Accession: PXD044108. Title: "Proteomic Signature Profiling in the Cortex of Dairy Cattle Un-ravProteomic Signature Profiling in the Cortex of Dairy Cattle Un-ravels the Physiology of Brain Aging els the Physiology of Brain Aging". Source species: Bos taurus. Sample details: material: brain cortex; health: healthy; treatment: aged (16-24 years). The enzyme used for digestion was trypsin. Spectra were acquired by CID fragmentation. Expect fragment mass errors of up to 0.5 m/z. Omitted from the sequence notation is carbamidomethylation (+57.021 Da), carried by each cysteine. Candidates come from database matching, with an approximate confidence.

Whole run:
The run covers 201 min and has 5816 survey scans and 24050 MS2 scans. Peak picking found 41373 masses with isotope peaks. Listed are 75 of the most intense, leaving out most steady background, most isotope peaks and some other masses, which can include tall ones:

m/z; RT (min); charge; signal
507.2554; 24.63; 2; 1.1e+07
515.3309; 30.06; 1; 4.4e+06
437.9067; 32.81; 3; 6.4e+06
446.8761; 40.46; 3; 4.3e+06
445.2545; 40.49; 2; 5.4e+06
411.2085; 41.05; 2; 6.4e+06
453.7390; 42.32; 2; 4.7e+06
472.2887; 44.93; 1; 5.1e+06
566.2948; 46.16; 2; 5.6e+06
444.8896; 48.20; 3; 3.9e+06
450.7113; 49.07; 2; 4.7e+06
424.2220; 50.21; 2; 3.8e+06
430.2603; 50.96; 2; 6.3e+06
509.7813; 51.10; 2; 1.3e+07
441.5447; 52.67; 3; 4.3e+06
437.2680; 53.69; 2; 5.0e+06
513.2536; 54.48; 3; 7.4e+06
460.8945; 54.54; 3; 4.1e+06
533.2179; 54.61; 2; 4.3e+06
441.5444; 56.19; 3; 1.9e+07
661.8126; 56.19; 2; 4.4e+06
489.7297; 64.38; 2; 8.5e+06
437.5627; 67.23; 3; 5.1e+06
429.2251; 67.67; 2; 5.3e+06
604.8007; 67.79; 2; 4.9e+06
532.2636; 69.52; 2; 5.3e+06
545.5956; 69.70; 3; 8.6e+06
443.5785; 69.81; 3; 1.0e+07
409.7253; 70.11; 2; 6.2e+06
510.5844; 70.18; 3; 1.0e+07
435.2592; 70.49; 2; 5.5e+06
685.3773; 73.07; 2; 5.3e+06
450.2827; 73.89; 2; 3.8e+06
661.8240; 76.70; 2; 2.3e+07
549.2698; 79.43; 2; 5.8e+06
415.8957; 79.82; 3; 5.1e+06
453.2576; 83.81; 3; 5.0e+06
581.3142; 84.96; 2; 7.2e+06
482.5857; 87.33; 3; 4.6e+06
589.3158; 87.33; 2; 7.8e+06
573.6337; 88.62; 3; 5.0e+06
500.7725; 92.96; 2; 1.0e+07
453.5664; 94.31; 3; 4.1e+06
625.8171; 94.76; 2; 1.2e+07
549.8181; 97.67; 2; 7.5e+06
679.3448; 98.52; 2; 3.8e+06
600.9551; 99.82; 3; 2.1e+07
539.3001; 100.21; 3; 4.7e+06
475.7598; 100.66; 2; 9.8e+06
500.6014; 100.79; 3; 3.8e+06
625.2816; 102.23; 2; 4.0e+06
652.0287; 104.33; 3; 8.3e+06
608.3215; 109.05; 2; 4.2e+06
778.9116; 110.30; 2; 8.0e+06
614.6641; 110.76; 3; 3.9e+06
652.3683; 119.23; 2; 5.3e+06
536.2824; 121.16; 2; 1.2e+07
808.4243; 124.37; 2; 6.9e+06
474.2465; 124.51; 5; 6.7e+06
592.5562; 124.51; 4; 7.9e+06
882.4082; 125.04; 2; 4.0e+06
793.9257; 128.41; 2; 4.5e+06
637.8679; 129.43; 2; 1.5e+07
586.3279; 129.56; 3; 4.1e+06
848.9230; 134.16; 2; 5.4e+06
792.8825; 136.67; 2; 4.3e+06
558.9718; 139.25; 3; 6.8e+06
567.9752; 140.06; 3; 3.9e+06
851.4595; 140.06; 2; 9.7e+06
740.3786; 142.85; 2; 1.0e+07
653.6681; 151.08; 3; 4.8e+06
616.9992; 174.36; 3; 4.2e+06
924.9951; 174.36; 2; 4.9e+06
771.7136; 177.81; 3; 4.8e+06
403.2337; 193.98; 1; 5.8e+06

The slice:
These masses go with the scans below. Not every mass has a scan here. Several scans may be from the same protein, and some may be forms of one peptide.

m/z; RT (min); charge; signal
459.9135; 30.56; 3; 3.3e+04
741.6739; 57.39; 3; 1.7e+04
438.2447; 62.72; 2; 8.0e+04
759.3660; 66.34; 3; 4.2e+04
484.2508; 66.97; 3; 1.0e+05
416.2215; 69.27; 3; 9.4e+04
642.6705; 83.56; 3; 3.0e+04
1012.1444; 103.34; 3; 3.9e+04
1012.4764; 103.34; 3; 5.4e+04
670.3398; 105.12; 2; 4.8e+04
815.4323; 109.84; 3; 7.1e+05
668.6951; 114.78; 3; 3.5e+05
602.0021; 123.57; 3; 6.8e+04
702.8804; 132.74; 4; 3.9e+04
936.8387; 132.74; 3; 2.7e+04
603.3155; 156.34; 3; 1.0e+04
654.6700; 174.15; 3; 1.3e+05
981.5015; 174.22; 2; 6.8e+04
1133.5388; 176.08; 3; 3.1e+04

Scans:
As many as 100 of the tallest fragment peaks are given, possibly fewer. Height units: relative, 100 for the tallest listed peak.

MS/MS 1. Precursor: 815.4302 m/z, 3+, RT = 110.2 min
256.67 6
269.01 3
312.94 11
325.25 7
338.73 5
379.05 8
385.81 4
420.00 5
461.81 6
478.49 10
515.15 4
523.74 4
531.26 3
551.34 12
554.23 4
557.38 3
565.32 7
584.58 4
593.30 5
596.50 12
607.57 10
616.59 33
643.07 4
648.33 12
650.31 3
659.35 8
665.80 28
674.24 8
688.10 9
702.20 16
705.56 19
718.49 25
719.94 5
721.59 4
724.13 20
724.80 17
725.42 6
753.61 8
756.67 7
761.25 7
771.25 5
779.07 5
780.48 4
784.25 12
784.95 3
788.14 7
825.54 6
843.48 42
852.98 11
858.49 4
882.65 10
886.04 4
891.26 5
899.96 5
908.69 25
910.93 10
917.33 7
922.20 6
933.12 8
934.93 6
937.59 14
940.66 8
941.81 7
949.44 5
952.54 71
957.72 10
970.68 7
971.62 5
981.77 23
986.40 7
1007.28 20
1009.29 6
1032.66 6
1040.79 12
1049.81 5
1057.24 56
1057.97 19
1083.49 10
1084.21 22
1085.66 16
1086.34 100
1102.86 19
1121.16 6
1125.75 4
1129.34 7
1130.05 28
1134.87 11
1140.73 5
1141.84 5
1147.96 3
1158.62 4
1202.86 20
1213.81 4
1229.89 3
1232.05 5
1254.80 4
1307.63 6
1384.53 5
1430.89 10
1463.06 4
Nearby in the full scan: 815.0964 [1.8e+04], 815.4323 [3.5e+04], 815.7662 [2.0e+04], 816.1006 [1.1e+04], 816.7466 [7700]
Rank 1: WSGPLSLQ[+0.9840]EVDERPQHPLQVK
Estimated confidence: 0.45
Could also be: WSGPLSLQEVDERPQ[+0.9840]HPLQVK, 0.30; WSGPLSLQEVDERPQHPLQVK picked at isotope +1, 0.10
From: Phosphatidylethanolamine-binding protein 1 (PEBP1, P13696), if the peptide is right
Fragment matches for the first candidate: 607.57 [b11^2 or y10-H2O^2], 616.59 [y10^2], 674.24 [y11^2], 705.56 [y18^3], 721.59 [y6], 788.14 [y13^2], 843.48 [y14-H2O^2], 952.54 [y16^2], 1057.24 [y18^2], 1085.66 [y9-NH3], 1086.34 [y19^2], 1102.86 [y9], 1130.05 [y20^2]

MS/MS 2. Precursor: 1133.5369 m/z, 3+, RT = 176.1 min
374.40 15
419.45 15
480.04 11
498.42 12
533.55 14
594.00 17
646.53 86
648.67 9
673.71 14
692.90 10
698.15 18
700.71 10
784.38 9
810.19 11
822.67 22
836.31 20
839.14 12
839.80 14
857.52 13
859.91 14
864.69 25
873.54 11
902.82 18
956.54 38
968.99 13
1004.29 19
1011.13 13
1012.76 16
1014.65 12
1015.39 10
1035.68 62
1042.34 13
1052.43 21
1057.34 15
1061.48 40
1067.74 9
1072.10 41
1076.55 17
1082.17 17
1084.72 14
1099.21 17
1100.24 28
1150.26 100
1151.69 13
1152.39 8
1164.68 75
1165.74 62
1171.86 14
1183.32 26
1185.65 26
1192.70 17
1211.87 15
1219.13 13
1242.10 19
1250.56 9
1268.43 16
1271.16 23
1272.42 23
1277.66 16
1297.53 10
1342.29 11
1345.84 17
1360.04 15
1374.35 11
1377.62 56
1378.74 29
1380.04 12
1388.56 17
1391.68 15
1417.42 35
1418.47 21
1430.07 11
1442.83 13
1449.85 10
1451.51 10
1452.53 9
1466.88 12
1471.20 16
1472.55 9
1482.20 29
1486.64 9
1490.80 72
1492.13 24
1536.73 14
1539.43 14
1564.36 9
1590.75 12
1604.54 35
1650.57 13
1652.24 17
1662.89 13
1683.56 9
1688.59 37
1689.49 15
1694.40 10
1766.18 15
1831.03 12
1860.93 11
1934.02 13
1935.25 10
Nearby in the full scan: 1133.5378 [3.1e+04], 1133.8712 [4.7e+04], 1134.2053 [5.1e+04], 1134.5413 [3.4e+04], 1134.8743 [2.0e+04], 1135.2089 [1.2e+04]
Rank 1: DNATLLTQVQTTMCENLSTIEGNFANIDER
Estimated confidence: 0.99
From: Dynactin subunit 2 (DCTN2, Q3ZCF0)
Fragment matches: 419.45 [y3], 498.42 [b5-NH3], 646.53 [y5], 857.52 [b8], 864.69 [y7], 956.54 [b9], 1011.13 [b18^2], 1035.68 [y9], 1057.34 [y18^2], 1061.48 [b19^2], 1067.74 [b10-NH3], 1084.72 [b10], 1164.68 [y10], 1165.74 [y10 isotope], 1185.65 [b11], 1268.43 [b23^2], 1277.66 [y11], 1377.62 [b25^2], 1442.83 [y25^2], 1490.80 [b27^2], 1539.43 [b28-H2O^2], 1934.02 [b17]

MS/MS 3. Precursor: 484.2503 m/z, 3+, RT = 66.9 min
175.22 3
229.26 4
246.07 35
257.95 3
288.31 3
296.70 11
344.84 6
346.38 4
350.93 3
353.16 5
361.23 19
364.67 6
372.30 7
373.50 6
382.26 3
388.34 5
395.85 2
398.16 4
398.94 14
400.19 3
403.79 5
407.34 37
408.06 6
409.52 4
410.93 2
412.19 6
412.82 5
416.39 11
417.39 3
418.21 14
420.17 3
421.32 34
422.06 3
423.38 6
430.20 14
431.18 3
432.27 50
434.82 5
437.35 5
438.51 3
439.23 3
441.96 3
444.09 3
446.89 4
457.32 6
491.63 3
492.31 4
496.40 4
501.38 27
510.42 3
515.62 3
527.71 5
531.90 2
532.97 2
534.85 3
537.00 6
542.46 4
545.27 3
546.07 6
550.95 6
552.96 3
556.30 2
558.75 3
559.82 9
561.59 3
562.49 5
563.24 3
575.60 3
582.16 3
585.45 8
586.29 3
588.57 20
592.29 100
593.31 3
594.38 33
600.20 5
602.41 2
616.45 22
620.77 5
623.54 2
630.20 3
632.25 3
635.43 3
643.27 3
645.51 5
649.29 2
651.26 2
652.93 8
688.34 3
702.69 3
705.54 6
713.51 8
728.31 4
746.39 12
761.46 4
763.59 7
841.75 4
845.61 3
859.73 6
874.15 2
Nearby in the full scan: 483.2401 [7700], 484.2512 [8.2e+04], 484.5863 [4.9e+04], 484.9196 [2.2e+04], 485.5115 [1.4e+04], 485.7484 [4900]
Rank 1: STVGLQCLRSDSK
Estimated confidence: 0.50
From: SH3 domain-binding protein 4 (SH3BP4, E1BB46), if the peptide is right
Fragment matches: 296.70 [y5^2], 418.21 [y4-H2O], 421.32 [b8-H2O^2], 430.20 [b8^2 or a5], 592.29 [y5], 593.31 [y5 isotope], 652.93 [b12^2], 746.39 [b7]

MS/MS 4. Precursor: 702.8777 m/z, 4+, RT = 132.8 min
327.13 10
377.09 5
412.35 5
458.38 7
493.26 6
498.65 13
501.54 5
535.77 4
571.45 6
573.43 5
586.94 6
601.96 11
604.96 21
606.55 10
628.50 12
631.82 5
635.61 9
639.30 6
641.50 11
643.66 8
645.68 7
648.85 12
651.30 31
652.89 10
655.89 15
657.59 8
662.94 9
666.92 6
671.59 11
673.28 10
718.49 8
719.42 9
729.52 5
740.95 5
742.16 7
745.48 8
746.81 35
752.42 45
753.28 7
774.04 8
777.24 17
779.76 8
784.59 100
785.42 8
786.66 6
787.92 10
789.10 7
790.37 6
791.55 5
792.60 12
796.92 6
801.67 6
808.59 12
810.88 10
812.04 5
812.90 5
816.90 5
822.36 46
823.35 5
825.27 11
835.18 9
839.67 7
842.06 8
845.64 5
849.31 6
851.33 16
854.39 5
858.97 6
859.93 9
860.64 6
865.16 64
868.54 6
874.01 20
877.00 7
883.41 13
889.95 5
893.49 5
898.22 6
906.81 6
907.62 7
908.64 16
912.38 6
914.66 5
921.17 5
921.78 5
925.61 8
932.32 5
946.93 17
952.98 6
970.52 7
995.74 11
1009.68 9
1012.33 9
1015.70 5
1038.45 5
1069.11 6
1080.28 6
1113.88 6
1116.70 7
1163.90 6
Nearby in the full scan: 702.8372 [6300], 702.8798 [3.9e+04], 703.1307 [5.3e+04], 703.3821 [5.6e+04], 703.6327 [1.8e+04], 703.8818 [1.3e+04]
Rank 1: DTQLITVDEKLDITTITGVPEEHIK
Estimated confidence: 0.99
From: NADH dehydrogenase [ubiquinone] iron-sulfur protein 4, mitochondrial (NDUFS4, Q02375)
Fragment matches: 327.13 [b3-H2O], 458.38 [b4], 571.45 [b5], 662.94 [y12^2], 719.42 [y13^2], 746.81 [y20^3], 752.42 [y6], 753.28 [y6 isotope], 777.24 [y14^2], 784.59 [y21^3 or b14-H2O^2], 822.36 [y22^3], 835.18 [b15-H2O^2], 851.33 [y7], 865.16 [y23^3], 908.64 [y8], 1009.68 [y9]

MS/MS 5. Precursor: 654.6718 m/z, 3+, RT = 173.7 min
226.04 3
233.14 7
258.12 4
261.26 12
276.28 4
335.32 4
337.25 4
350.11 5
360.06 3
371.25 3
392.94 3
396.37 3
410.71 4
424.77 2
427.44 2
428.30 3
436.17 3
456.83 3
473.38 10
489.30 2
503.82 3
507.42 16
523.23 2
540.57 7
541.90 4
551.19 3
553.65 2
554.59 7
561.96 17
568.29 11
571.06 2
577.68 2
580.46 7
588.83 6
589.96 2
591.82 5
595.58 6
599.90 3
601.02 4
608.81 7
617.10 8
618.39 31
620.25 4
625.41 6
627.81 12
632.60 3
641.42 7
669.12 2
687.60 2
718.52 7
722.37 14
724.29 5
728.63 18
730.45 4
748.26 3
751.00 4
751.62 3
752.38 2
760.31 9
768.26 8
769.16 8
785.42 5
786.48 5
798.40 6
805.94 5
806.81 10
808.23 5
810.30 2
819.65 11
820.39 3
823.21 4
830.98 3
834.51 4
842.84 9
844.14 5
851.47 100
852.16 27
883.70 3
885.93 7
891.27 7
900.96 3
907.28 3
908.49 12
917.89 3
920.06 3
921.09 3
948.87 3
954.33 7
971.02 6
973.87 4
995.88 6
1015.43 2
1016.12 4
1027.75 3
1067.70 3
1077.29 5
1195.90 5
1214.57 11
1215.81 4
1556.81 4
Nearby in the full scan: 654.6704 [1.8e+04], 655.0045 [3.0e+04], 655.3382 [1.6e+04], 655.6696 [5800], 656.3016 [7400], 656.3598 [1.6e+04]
Rank 1: IFPVETVVEEAIQCAEK
Estimated confidence: 0.99
From: Enoyl-CoA hydratase, mitochondrial (ECHS1, Q58DM8)
Fragment matches: 261.26 [b2], 276.28 [y2], 489.30 [y4-H2O], 507.42 [y4], 568.29 [b5-H2O], 618.39 [y5-NH3], 687.60 [b6], 728.63 [b13^2], 730.45 [y6-H2O], 786.48 [b7], 819.65 [y7], 842.84 [y15-H2O^2 or y15-NH3^2], 851.47 [y15^2], 908.49 [b16^2], 1214.57 [b11]

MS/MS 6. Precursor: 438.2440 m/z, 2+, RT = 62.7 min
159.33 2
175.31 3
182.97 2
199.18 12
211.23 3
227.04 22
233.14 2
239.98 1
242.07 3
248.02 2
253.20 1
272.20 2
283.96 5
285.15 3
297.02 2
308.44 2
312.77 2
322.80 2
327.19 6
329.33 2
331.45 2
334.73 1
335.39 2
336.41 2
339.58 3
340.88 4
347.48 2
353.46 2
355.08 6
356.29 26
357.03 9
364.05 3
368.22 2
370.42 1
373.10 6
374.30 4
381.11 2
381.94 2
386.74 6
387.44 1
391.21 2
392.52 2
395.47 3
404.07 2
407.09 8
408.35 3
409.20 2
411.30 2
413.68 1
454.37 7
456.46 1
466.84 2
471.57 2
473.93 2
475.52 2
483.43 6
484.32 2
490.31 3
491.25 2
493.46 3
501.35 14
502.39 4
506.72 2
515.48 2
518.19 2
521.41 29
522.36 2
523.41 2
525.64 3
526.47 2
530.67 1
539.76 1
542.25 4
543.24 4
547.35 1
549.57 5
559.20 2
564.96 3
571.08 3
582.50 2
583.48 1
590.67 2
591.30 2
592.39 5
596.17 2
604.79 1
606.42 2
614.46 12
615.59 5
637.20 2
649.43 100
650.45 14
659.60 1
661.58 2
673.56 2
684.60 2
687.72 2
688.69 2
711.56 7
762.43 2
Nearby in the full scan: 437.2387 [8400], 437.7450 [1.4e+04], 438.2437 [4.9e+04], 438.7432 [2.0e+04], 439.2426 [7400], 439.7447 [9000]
Rank 1: LLGAVSCR
Estimated confidence: 0.99
From: G-protein coupled receptor 37-like 1 (GPR37L1, Q17QD8)
Fragment matches: 175.31 [y1], 199.18 [a2], 227.04 [b2], 454.37 [b5], 521.41 [y4], 522.36 [y4 isotope], 592.39 [y5], 649.43 [y6], 650.45 [y6 isotope]

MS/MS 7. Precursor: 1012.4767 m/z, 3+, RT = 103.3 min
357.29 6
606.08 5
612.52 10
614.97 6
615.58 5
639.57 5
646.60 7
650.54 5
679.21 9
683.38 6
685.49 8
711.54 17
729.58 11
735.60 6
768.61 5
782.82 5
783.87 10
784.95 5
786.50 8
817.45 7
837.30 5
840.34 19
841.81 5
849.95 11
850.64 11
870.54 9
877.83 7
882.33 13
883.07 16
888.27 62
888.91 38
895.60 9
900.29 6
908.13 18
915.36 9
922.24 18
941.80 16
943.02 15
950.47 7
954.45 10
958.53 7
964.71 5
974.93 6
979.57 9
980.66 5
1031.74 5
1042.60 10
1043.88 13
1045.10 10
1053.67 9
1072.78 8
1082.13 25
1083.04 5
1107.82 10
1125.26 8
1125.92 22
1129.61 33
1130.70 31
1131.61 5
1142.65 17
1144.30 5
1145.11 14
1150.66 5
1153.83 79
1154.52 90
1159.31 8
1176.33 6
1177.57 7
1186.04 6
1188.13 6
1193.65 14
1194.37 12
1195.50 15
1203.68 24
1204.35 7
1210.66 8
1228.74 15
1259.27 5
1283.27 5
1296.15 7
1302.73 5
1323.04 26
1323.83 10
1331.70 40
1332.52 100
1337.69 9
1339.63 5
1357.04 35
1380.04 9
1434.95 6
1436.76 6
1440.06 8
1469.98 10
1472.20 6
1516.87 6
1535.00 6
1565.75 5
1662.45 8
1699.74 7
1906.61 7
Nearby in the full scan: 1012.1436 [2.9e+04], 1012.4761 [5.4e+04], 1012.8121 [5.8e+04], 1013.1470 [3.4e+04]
Rank 1: VGDTPCVGSGGYADN[+0.9840]DIGAVSTTGHGESILK
Estimated confidence: 0.80
From: Isoaspartyl peptidase/L-asparaginase (ASRGL1, Q32LE5), if the peptide is right
Fragment matches: 614.97 [y12^2], 646.60 [y6], 650.54 [y13^2], 679.21 [y14^2], 729.58 [b7], 735.60 [y15^2], 783.87 [b16^2], 786.50 [b8], 840.34 [y8 or b17^2], 850.64 [y17^2], 888.91 [y27^3], 895.60 [b19-H2O^2], 908.13 [y18^2], 922.24 [y28^3], 941.80 [y9], 979.57 [y30^3], 1042.60 [y10], 1053.67 [y21^2], 1082.13 [y22^2], 1125.92 [y23^2], 1129.61 [y11], 1145.11 [y24-H2O^2], 1150.66 [b12], 1154.52 [y24^2], 1193.65 [a13], 1195.50 [b25^2], 1203.68 [y25^2 or b13-H2O], 1210.66 [y12-H2O], 1228.74 [y12], 1323.04 [b28-H2O^2 or y27-H2O^2], 1331.70 [y27^2 or b28^2], 1357.04 [y14], 1469.98 [y15], 1699.74 [y17]

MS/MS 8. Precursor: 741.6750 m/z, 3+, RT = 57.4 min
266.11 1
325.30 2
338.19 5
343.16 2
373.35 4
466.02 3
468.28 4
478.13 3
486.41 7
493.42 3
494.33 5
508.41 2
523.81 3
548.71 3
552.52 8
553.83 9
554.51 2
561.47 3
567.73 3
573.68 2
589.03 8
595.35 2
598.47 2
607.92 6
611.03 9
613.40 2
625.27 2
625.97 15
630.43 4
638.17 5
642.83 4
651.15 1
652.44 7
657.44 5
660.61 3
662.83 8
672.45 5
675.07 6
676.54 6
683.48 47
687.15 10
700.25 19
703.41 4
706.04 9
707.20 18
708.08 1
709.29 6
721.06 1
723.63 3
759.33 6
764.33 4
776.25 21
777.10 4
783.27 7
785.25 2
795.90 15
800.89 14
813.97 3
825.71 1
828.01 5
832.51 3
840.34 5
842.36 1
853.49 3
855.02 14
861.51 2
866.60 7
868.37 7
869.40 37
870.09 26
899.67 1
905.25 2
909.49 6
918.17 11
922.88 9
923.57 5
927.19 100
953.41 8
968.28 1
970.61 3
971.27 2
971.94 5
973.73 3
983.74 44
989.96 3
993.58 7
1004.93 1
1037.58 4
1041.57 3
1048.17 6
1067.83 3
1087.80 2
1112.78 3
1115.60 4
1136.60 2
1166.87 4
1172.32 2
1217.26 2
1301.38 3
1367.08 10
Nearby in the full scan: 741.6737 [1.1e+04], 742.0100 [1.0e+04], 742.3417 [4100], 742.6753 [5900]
Rank 1: AGELDGESVDEQAPSSSSSSKR
Estimated confidence: 0.99
From: CDC42 effector protein 4 (CDC42EP4, A0A3Q1LHS7)
Fragment matches: 468.28 [b5-H2O], 486.41 [b5], 561.47 [y11^2], 625.97 [y12^2], 672.45 [b7], 683.48 [y13^2], 700.25 [b14^2], 759.33 [b8], 776.25 [y15^2], 840.34 [b9-H2O], 869.40 [y17^2], 927.19 [y18^2], 983.74 [y19^2], 993.58 [y10], 1048.17 [y20^2]

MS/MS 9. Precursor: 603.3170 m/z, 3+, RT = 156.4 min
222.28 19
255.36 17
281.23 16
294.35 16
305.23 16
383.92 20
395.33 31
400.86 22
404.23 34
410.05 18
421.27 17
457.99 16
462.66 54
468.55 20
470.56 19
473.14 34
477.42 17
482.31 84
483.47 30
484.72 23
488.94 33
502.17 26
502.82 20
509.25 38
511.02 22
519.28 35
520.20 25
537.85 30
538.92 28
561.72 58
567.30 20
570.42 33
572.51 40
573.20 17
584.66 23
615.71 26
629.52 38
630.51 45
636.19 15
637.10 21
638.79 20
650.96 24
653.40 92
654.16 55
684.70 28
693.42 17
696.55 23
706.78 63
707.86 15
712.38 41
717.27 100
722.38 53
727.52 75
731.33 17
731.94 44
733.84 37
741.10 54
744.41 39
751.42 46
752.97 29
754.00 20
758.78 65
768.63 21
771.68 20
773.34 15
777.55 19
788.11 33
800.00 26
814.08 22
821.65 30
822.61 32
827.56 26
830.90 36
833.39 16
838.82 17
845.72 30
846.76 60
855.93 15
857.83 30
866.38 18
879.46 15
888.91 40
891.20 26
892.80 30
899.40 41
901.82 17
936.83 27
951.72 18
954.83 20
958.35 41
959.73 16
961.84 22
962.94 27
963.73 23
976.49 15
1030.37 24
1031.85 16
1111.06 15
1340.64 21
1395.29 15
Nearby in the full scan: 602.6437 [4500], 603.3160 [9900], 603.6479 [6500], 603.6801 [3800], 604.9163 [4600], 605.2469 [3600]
Rank 1: unidentified

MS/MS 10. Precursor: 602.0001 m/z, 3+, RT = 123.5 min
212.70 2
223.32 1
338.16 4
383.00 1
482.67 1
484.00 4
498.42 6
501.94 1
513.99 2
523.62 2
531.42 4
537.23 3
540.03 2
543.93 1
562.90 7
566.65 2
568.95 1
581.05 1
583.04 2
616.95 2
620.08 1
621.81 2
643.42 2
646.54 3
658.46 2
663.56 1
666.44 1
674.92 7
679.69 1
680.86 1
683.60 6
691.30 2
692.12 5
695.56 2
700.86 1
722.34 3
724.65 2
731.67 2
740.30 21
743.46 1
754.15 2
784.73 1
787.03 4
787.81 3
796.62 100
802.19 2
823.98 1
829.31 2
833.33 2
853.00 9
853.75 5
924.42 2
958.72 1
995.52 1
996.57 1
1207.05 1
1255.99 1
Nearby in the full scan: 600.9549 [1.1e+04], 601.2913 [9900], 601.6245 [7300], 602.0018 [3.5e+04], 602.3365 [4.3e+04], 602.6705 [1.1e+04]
Rank 1: VLLLQLEDGKDLEYR
Estimated confidence: 0.99
From: Unconventional myosin-Va (MYO5A, G3MZH3)
Fragment matches: 338.16 [y2], 498.42 [y8^2], 531.42 [y13^3], 562.90 [y9^2], 683.60 [y11^2], 740.30 [y12^2], 796.62 [y13^2], 853.00 [y14^2], 924.42 [b8]

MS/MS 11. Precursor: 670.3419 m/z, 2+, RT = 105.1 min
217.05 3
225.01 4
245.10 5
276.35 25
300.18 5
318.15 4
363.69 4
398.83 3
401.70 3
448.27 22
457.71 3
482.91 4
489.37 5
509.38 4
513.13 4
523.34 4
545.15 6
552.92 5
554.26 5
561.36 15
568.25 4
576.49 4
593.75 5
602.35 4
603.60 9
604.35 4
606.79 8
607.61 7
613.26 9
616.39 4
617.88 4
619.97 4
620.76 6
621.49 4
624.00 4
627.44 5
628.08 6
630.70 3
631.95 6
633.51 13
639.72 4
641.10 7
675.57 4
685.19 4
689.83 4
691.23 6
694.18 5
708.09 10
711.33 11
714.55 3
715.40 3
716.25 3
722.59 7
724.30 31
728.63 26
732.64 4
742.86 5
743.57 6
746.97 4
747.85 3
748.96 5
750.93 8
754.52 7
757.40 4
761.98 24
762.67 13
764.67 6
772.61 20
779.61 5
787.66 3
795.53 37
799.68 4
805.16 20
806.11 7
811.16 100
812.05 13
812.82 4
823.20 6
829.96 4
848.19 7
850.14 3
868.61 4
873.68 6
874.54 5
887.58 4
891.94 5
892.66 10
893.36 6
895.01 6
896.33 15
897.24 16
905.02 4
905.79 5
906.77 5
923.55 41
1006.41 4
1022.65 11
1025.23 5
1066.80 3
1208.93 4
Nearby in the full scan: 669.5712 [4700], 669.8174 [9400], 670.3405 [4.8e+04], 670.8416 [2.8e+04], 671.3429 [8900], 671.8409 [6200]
Rank 1: MSVVQAYIGDTR
Estimated confidence: 0.99
From: Plasma membrane calcium-transporting ATPase 4 (ATP2B4, D3K0R6)
Fragment matches: 276.35 [y2], 300.18 [b3-H2O], 318.15 [b3], 448.27 [y4], 561.36 [y5], 616.39 [b6], 724.30 [y6], 779.61 [b7], 795.53 [y7], 892.66 [b8], 923.55 [y8], 1022.65 [y9]

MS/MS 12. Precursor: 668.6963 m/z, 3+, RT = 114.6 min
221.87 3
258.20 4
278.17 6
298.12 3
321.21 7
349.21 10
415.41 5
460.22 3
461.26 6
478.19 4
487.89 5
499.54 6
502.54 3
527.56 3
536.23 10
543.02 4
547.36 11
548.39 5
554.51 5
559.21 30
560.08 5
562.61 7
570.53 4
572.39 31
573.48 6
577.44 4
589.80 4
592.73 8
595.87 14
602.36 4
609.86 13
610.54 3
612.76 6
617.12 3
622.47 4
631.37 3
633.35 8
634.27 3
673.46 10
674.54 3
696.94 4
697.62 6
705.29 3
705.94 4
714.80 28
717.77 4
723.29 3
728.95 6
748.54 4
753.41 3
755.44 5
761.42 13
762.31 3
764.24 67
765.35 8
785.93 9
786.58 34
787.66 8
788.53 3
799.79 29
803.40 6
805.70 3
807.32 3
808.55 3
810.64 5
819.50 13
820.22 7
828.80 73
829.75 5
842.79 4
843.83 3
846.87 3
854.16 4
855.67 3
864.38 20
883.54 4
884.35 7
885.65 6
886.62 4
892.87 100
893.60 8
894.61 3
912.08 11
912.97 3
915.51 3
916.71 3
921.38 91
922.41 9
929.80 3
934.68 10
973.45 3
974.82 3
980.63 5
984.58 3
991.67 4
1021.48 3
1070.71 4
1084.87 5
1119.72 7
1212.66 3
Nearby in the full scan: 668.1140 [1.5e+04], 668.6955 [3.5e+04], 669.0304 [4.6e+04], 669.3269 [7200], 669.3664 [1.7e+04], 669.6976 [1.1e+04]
Rank 1: YGGAEVDELGKVLTPTQVK
Estimated confidence: 0.99
From: Phosphatidylethanolamine-binding protein 1 (PEBP1, P13696)
Fragment matches: 278.17 [b3], 349.21 [b4], 460.22 [b5-H2O], 478.19 [b5], 536.23 [y10^2], 572.39 [y5], 573.48 [y5 isotope], 592.73 [y11^2], 609.86 [b12^2], 673.46 [y6], 674.54 [y6 isotope], 714.80 [y13^2], 764.24 [y14^2], 786.58 [y7], 787.66 [y7 isotope], 803.40 [b8-H2O], 819.50 [y15-H2O^2], 828.80 [y15^2], 864.38 [y16^2], 885.65 [y8], 886.62 [y8 isotope], 892.87 [y17^2], 912.08 [y18-H2O^2], 921.38 [y18^2], 1070.71 [y10]

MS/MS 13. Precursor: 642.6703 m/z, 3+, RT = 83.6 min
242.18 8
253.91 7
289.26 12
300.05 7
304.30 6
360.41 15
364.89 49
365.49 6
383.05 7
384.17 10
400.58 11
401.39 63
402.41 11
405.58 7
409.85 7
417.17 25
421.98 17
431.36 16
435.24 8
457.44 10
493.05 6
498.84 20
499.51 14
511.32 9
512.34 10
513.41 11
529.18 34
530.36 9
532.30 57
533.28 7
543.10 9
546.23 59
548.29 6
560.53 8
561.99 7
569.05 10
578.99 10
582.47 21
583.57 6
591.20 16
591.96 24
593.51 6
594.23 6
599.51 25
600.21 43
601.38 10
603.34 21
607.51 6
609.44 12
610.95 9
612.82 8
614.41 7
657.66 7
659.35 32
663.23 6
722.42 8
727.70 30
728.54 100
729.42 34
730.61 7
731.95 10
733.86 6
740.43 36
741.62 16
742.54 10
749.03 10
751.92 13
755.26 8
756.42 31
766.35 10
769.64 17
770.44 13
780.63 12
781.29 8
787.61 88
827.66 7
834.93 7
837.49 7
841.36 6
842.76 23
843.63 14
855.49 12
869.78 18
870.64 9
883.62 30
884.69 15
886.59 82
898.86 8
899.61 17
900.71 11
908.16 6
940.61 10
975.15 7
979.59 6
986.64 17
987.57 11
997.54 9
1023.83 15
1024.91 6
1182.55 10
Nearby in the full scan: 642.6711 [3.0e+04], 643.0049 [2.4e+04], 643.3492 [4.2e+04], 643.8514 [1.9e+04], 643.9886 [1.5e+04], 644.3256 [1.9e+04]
Rank 1: LKTSPNEGLSGNPVDIER
Estimated confidence: 0.99
From: a variant or close relative of Plasma membrane calcium-transporting ATPase 4 (ATP2B4, D3K0R6)
Fragment matches: 242.18 [b2], 304.30 [y2], 364.89 [y6^2], 417.17 [y3], 421.98 [y7^2], 532.30 [y4], 533.28 [y4 isotope], 543.10 [b11^2], 578.99 [y11^2], 600.21 [b12^2], 614.41 [y5-NH3], 728.54 [y6], 729.42 [y6 isotope], 749.03 [y14^2], 827.66 [b8], 899.61 [y8], 900.71 [y8 isotope], 940.61 [b9], 986.64 [y9], 987.57 [y9 isotope]

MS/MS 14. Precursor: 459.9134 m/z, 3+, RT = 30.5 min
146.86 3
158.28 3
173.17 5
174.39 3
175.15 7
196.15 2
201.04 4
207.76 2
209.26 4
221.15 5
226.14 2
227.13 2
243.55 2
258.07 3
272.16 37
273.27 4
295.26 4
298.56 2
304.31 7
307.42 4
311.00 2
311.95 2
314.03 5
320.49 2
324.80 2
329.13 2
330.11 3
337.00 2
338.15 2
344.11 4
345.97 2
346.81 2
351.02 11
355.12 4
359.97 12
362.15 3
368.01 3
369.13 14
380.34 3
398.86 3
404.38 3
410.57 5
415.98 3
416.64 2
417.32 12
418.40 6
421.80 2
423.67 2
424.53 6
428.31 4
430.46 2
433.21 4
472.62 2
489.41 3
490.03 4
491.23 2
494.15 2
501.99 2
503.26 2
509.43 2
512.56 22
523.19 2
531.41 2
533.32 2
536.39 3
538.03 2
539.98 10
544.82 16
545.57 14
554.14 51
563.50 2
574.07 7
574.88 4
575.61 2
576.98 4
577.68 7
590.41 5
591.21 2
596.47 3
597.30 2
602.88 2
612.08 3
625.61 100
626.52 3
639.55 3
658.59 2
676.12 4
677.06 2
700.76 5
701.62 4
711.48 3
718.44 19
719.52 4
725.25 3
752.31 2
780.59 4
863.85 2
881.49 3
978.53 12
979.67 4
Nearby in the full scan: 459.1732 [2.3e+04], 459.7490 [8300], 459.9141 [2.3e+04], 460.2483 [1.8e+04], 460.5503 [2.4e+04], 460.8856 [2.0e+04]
Rank 1: KPESRPGPQEPR
Estimated confidence: 0.99
From: G-protein coupled receptor 37-like 1 (GPR37L1, Q17QD8)
Fragment matches: 175.15 [y1], 226.14 [b2], 272.16 [y2], 355.12 [b3], 417.32 [y11^3], 512.56 [y9^2], 544.82 [b10-H2O^2], 554.14 [b10^2], 625.61 [y11^2], 752.31 [b7]

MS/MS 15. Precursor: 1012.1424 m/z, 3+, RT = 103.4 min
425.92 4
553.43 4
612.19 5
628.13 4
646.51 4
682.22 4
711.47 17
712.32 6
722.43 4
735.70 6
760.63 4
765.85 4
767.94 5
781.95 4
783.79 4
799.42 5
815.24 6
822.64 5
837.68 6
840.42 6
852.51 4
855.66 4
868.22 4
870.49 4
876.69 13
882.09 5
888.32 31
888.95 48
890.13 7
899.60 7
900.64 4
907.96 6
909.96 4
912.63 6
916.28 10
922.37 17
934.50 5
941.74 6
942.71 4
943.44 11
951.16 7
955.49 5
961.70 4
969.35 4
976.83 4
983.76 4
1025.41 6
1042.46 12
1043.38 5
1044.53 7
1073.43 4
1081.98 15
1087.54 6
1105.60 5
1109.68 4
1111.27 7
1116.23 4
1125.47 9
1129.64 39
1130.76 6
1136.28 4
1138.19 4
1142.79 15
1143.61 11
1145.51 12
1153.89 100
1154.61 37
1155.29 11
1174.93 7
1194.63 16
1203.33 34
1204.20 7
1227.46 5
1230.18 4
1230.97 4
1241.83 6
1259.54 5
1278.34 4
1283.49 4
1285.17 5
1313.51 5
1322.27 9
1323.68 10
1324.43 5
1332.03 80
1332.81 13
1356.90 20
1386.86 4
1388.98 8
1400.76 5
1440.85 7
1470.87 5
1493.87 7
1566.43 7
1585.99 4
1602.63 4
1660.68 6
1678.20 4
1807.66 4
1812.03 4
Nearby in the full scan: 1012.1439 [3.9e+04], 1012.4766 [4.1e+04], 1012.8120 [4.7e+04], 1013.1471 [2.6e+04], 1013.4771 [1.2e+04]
Rank 1: VGDTPCVGSGGYADNDIGAVSTTGHGESILK
Estimated confidence: 0.99
From: Isoaspartyl peptidase/L-asparaginase (ASRGL1, Q32LE5)
Fragment matches: 646.51 [y6], 711.47 [b7-H2O], 712.32 [b7-H2O isotope], 840.42 [y8], 888.32 [y27^3], 943.44 [y19^2], 1042.46 [y10], 1043.38 [y10 isotope], 1081.98 [y22^2], 1125.47 [y23^2], 1129.64 [y11], 1130.76 [y11 isotope], 1153.89 [y24^2], 1203.33 [y25^2], 1332.03 [y27^2 or b28^2], 1356.90 [y14]

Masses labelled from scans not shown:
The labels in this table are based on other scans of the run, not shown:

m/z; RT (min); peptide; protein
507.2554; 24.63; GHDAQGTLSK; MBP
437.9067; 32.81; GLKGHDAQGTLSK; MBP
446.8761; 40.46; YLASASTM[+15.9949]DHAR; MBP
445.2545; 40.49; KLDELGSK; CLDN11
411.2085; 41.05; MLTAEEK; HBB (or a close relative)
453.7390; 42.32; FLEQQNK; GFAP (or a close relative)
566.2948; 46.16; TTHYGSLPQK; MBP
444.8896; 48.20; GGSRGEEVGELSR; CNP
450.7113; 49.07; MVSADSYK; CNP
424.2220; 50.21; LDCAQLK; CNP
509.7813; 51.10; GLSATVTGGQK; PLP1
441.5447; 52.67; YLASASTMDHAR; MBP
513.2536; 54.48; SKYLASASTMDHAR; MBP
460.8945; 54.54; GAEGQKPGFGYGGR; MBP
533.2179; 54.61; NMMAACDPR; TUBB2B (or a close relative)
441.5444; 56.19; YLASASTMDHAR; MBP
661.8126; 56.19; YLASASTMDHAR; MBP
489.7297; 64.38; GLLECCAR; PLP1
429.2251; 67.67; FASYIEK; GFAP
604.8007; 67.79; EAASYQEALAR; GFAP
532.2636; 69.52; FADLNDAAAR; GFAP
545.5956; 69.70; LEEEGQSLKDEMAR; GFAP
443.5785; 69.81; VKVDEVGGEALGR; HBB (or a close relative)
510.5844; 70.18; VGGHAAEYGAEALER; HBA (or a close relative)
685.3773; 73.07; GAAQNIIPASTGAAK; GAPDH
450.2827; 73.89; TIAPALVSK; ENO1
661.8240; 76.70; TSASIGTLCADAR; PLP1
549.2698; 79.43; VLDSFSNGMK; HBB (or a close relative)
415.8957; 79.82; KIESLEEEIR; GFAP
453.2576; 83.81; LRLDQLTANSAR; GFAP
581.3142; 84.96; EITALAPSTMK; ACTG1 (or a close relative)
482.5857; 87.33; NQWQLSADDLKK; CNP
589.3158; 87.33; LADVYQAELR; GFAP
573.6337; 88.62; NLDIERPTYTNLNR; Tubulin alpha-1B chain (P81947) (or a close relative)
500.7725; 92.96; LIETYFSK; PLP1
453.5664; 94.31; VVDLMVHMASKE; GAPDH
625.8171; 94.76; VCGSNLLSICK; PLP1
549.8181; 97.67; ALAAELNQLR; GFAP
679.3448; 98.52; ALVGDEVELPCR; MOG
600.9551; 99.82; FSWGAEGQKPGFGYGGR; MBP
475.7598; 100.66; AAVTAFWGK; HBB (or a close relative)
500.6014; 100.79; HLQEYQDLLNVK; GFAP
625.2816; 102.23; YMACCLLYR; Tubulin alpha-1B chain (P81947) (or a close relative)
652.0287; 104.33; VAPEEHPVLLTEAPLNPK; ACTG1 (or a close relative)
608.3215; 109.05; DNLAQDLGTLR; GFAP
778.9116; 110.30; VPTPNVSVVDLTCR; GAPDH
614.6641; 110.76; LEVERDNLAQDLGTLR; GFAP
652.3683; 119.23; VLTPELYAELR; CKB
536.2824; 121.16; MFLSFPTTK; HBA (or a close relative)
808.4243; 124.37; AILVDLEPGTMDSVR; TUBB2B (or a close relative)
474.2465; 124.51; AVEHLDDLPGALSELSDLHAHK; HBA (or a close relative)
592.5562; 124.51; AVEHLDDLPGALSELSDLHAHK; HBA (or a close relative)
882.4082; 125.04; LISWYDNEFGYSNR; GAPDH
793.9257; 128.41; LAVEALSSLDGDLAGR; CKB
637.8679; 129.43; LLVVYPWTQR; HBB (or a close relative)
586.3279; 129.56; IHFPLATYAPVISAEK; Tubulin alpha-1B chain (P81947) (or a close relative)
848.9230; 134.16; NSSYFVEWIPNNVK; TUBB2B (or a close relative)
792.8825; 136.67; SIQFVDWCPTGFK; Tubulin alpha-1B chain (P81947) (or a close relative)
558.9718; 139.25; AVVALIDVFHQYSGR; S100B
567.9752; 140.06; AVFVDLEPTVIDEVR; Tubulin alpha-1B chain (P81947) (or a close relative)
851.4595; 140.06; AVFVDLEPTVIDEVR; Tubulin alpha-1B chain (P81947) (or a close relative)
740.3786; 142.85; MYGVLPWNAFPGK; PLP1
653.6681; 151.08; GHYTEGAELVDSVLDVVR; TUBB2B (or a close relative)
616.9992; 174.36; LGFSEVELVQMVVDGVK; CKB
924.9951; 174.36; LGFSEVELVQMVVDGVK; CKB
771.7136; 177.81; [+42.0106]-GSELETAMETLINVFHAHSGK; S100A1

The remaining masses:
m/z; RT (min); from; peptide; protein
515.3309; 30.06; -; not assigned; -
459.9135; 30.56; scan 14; KPESRPGPQEPR; GPR37L1
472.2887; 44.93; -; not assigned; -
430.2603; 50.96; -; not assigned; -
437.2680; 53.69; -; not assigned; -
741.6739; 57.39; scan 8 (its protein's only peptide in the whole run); AGELDGESVDEQAPSSSSSSKR; CDC42EP4 (rests on one peptide)
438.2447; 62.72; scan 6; LLGAVSCR; GPR37L1
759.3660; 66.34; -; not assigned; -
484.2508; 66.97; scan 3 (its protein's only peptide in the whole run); STVGLQCLRSDSK (uncertain); SH3BP4, if the peptide is right (rests on one peptide)
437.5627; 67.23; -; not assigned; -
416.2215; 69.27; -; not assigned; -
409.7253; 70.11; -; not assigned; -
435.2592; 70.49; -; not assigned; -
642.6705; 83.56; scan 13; LKTSPNEGLSGNPVDIER; a variant or close relative of ATP2B4
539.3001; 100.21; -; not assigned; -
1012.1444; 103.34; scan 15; VGDTPCVGSGGYADNDIGAVSTTGHGESILK; ASRGL1
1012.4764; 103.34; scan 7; VGDTPCVGSGGYADN[+0.9840]DIGAVSTTGHGESILK (uncertain); ASRGL1, if the peptide is right
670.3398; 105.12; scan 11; MSVVQAYIGDTR; ATP2B4
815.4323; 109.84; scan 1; WSGPLSLQ[+0.9840]EVDERPQHPLQVK (only a guess); PEBP1, if the peptide is right
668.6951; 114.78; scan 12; YGGAEVDELGKVLTPTQVK; PEBP1
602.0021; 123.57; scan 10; VLLLQLEDGKDLEYR; MYO5A
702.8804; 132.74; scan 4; DTQLITVDEKLDITTITGVPEEHIK; NDUFS4
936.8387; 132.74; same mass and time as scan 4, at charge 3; DTQLITVDEKLDITTITGVPEEHIK; NDUFS4
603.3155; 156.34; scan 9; not assigned; -
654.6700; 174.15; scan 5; IFPVETVVEEAIQCAEK; ECHS1
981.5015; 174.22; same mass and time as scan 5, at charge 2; IFPVETVVEEAIQCAEK; ECHS1
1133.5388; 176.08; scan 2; DNATLLTQVQTTMCENLSTIEGNFANIDER; DCTN2
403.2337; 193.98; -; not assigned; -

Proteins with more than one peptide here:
- Scans 6 and 14: 2 peptides of G-protein coupled receptor 37-like 1 (GPR37L1, Q17QD8). These scans cover residues 197-204 and 342-353 of its 482 residues.
- Scans 11 and 13: 2 peptides of Plasma membrane calcium-transporting ATPase 4 (ATP2B4, D3K0R6) or of its close relatives.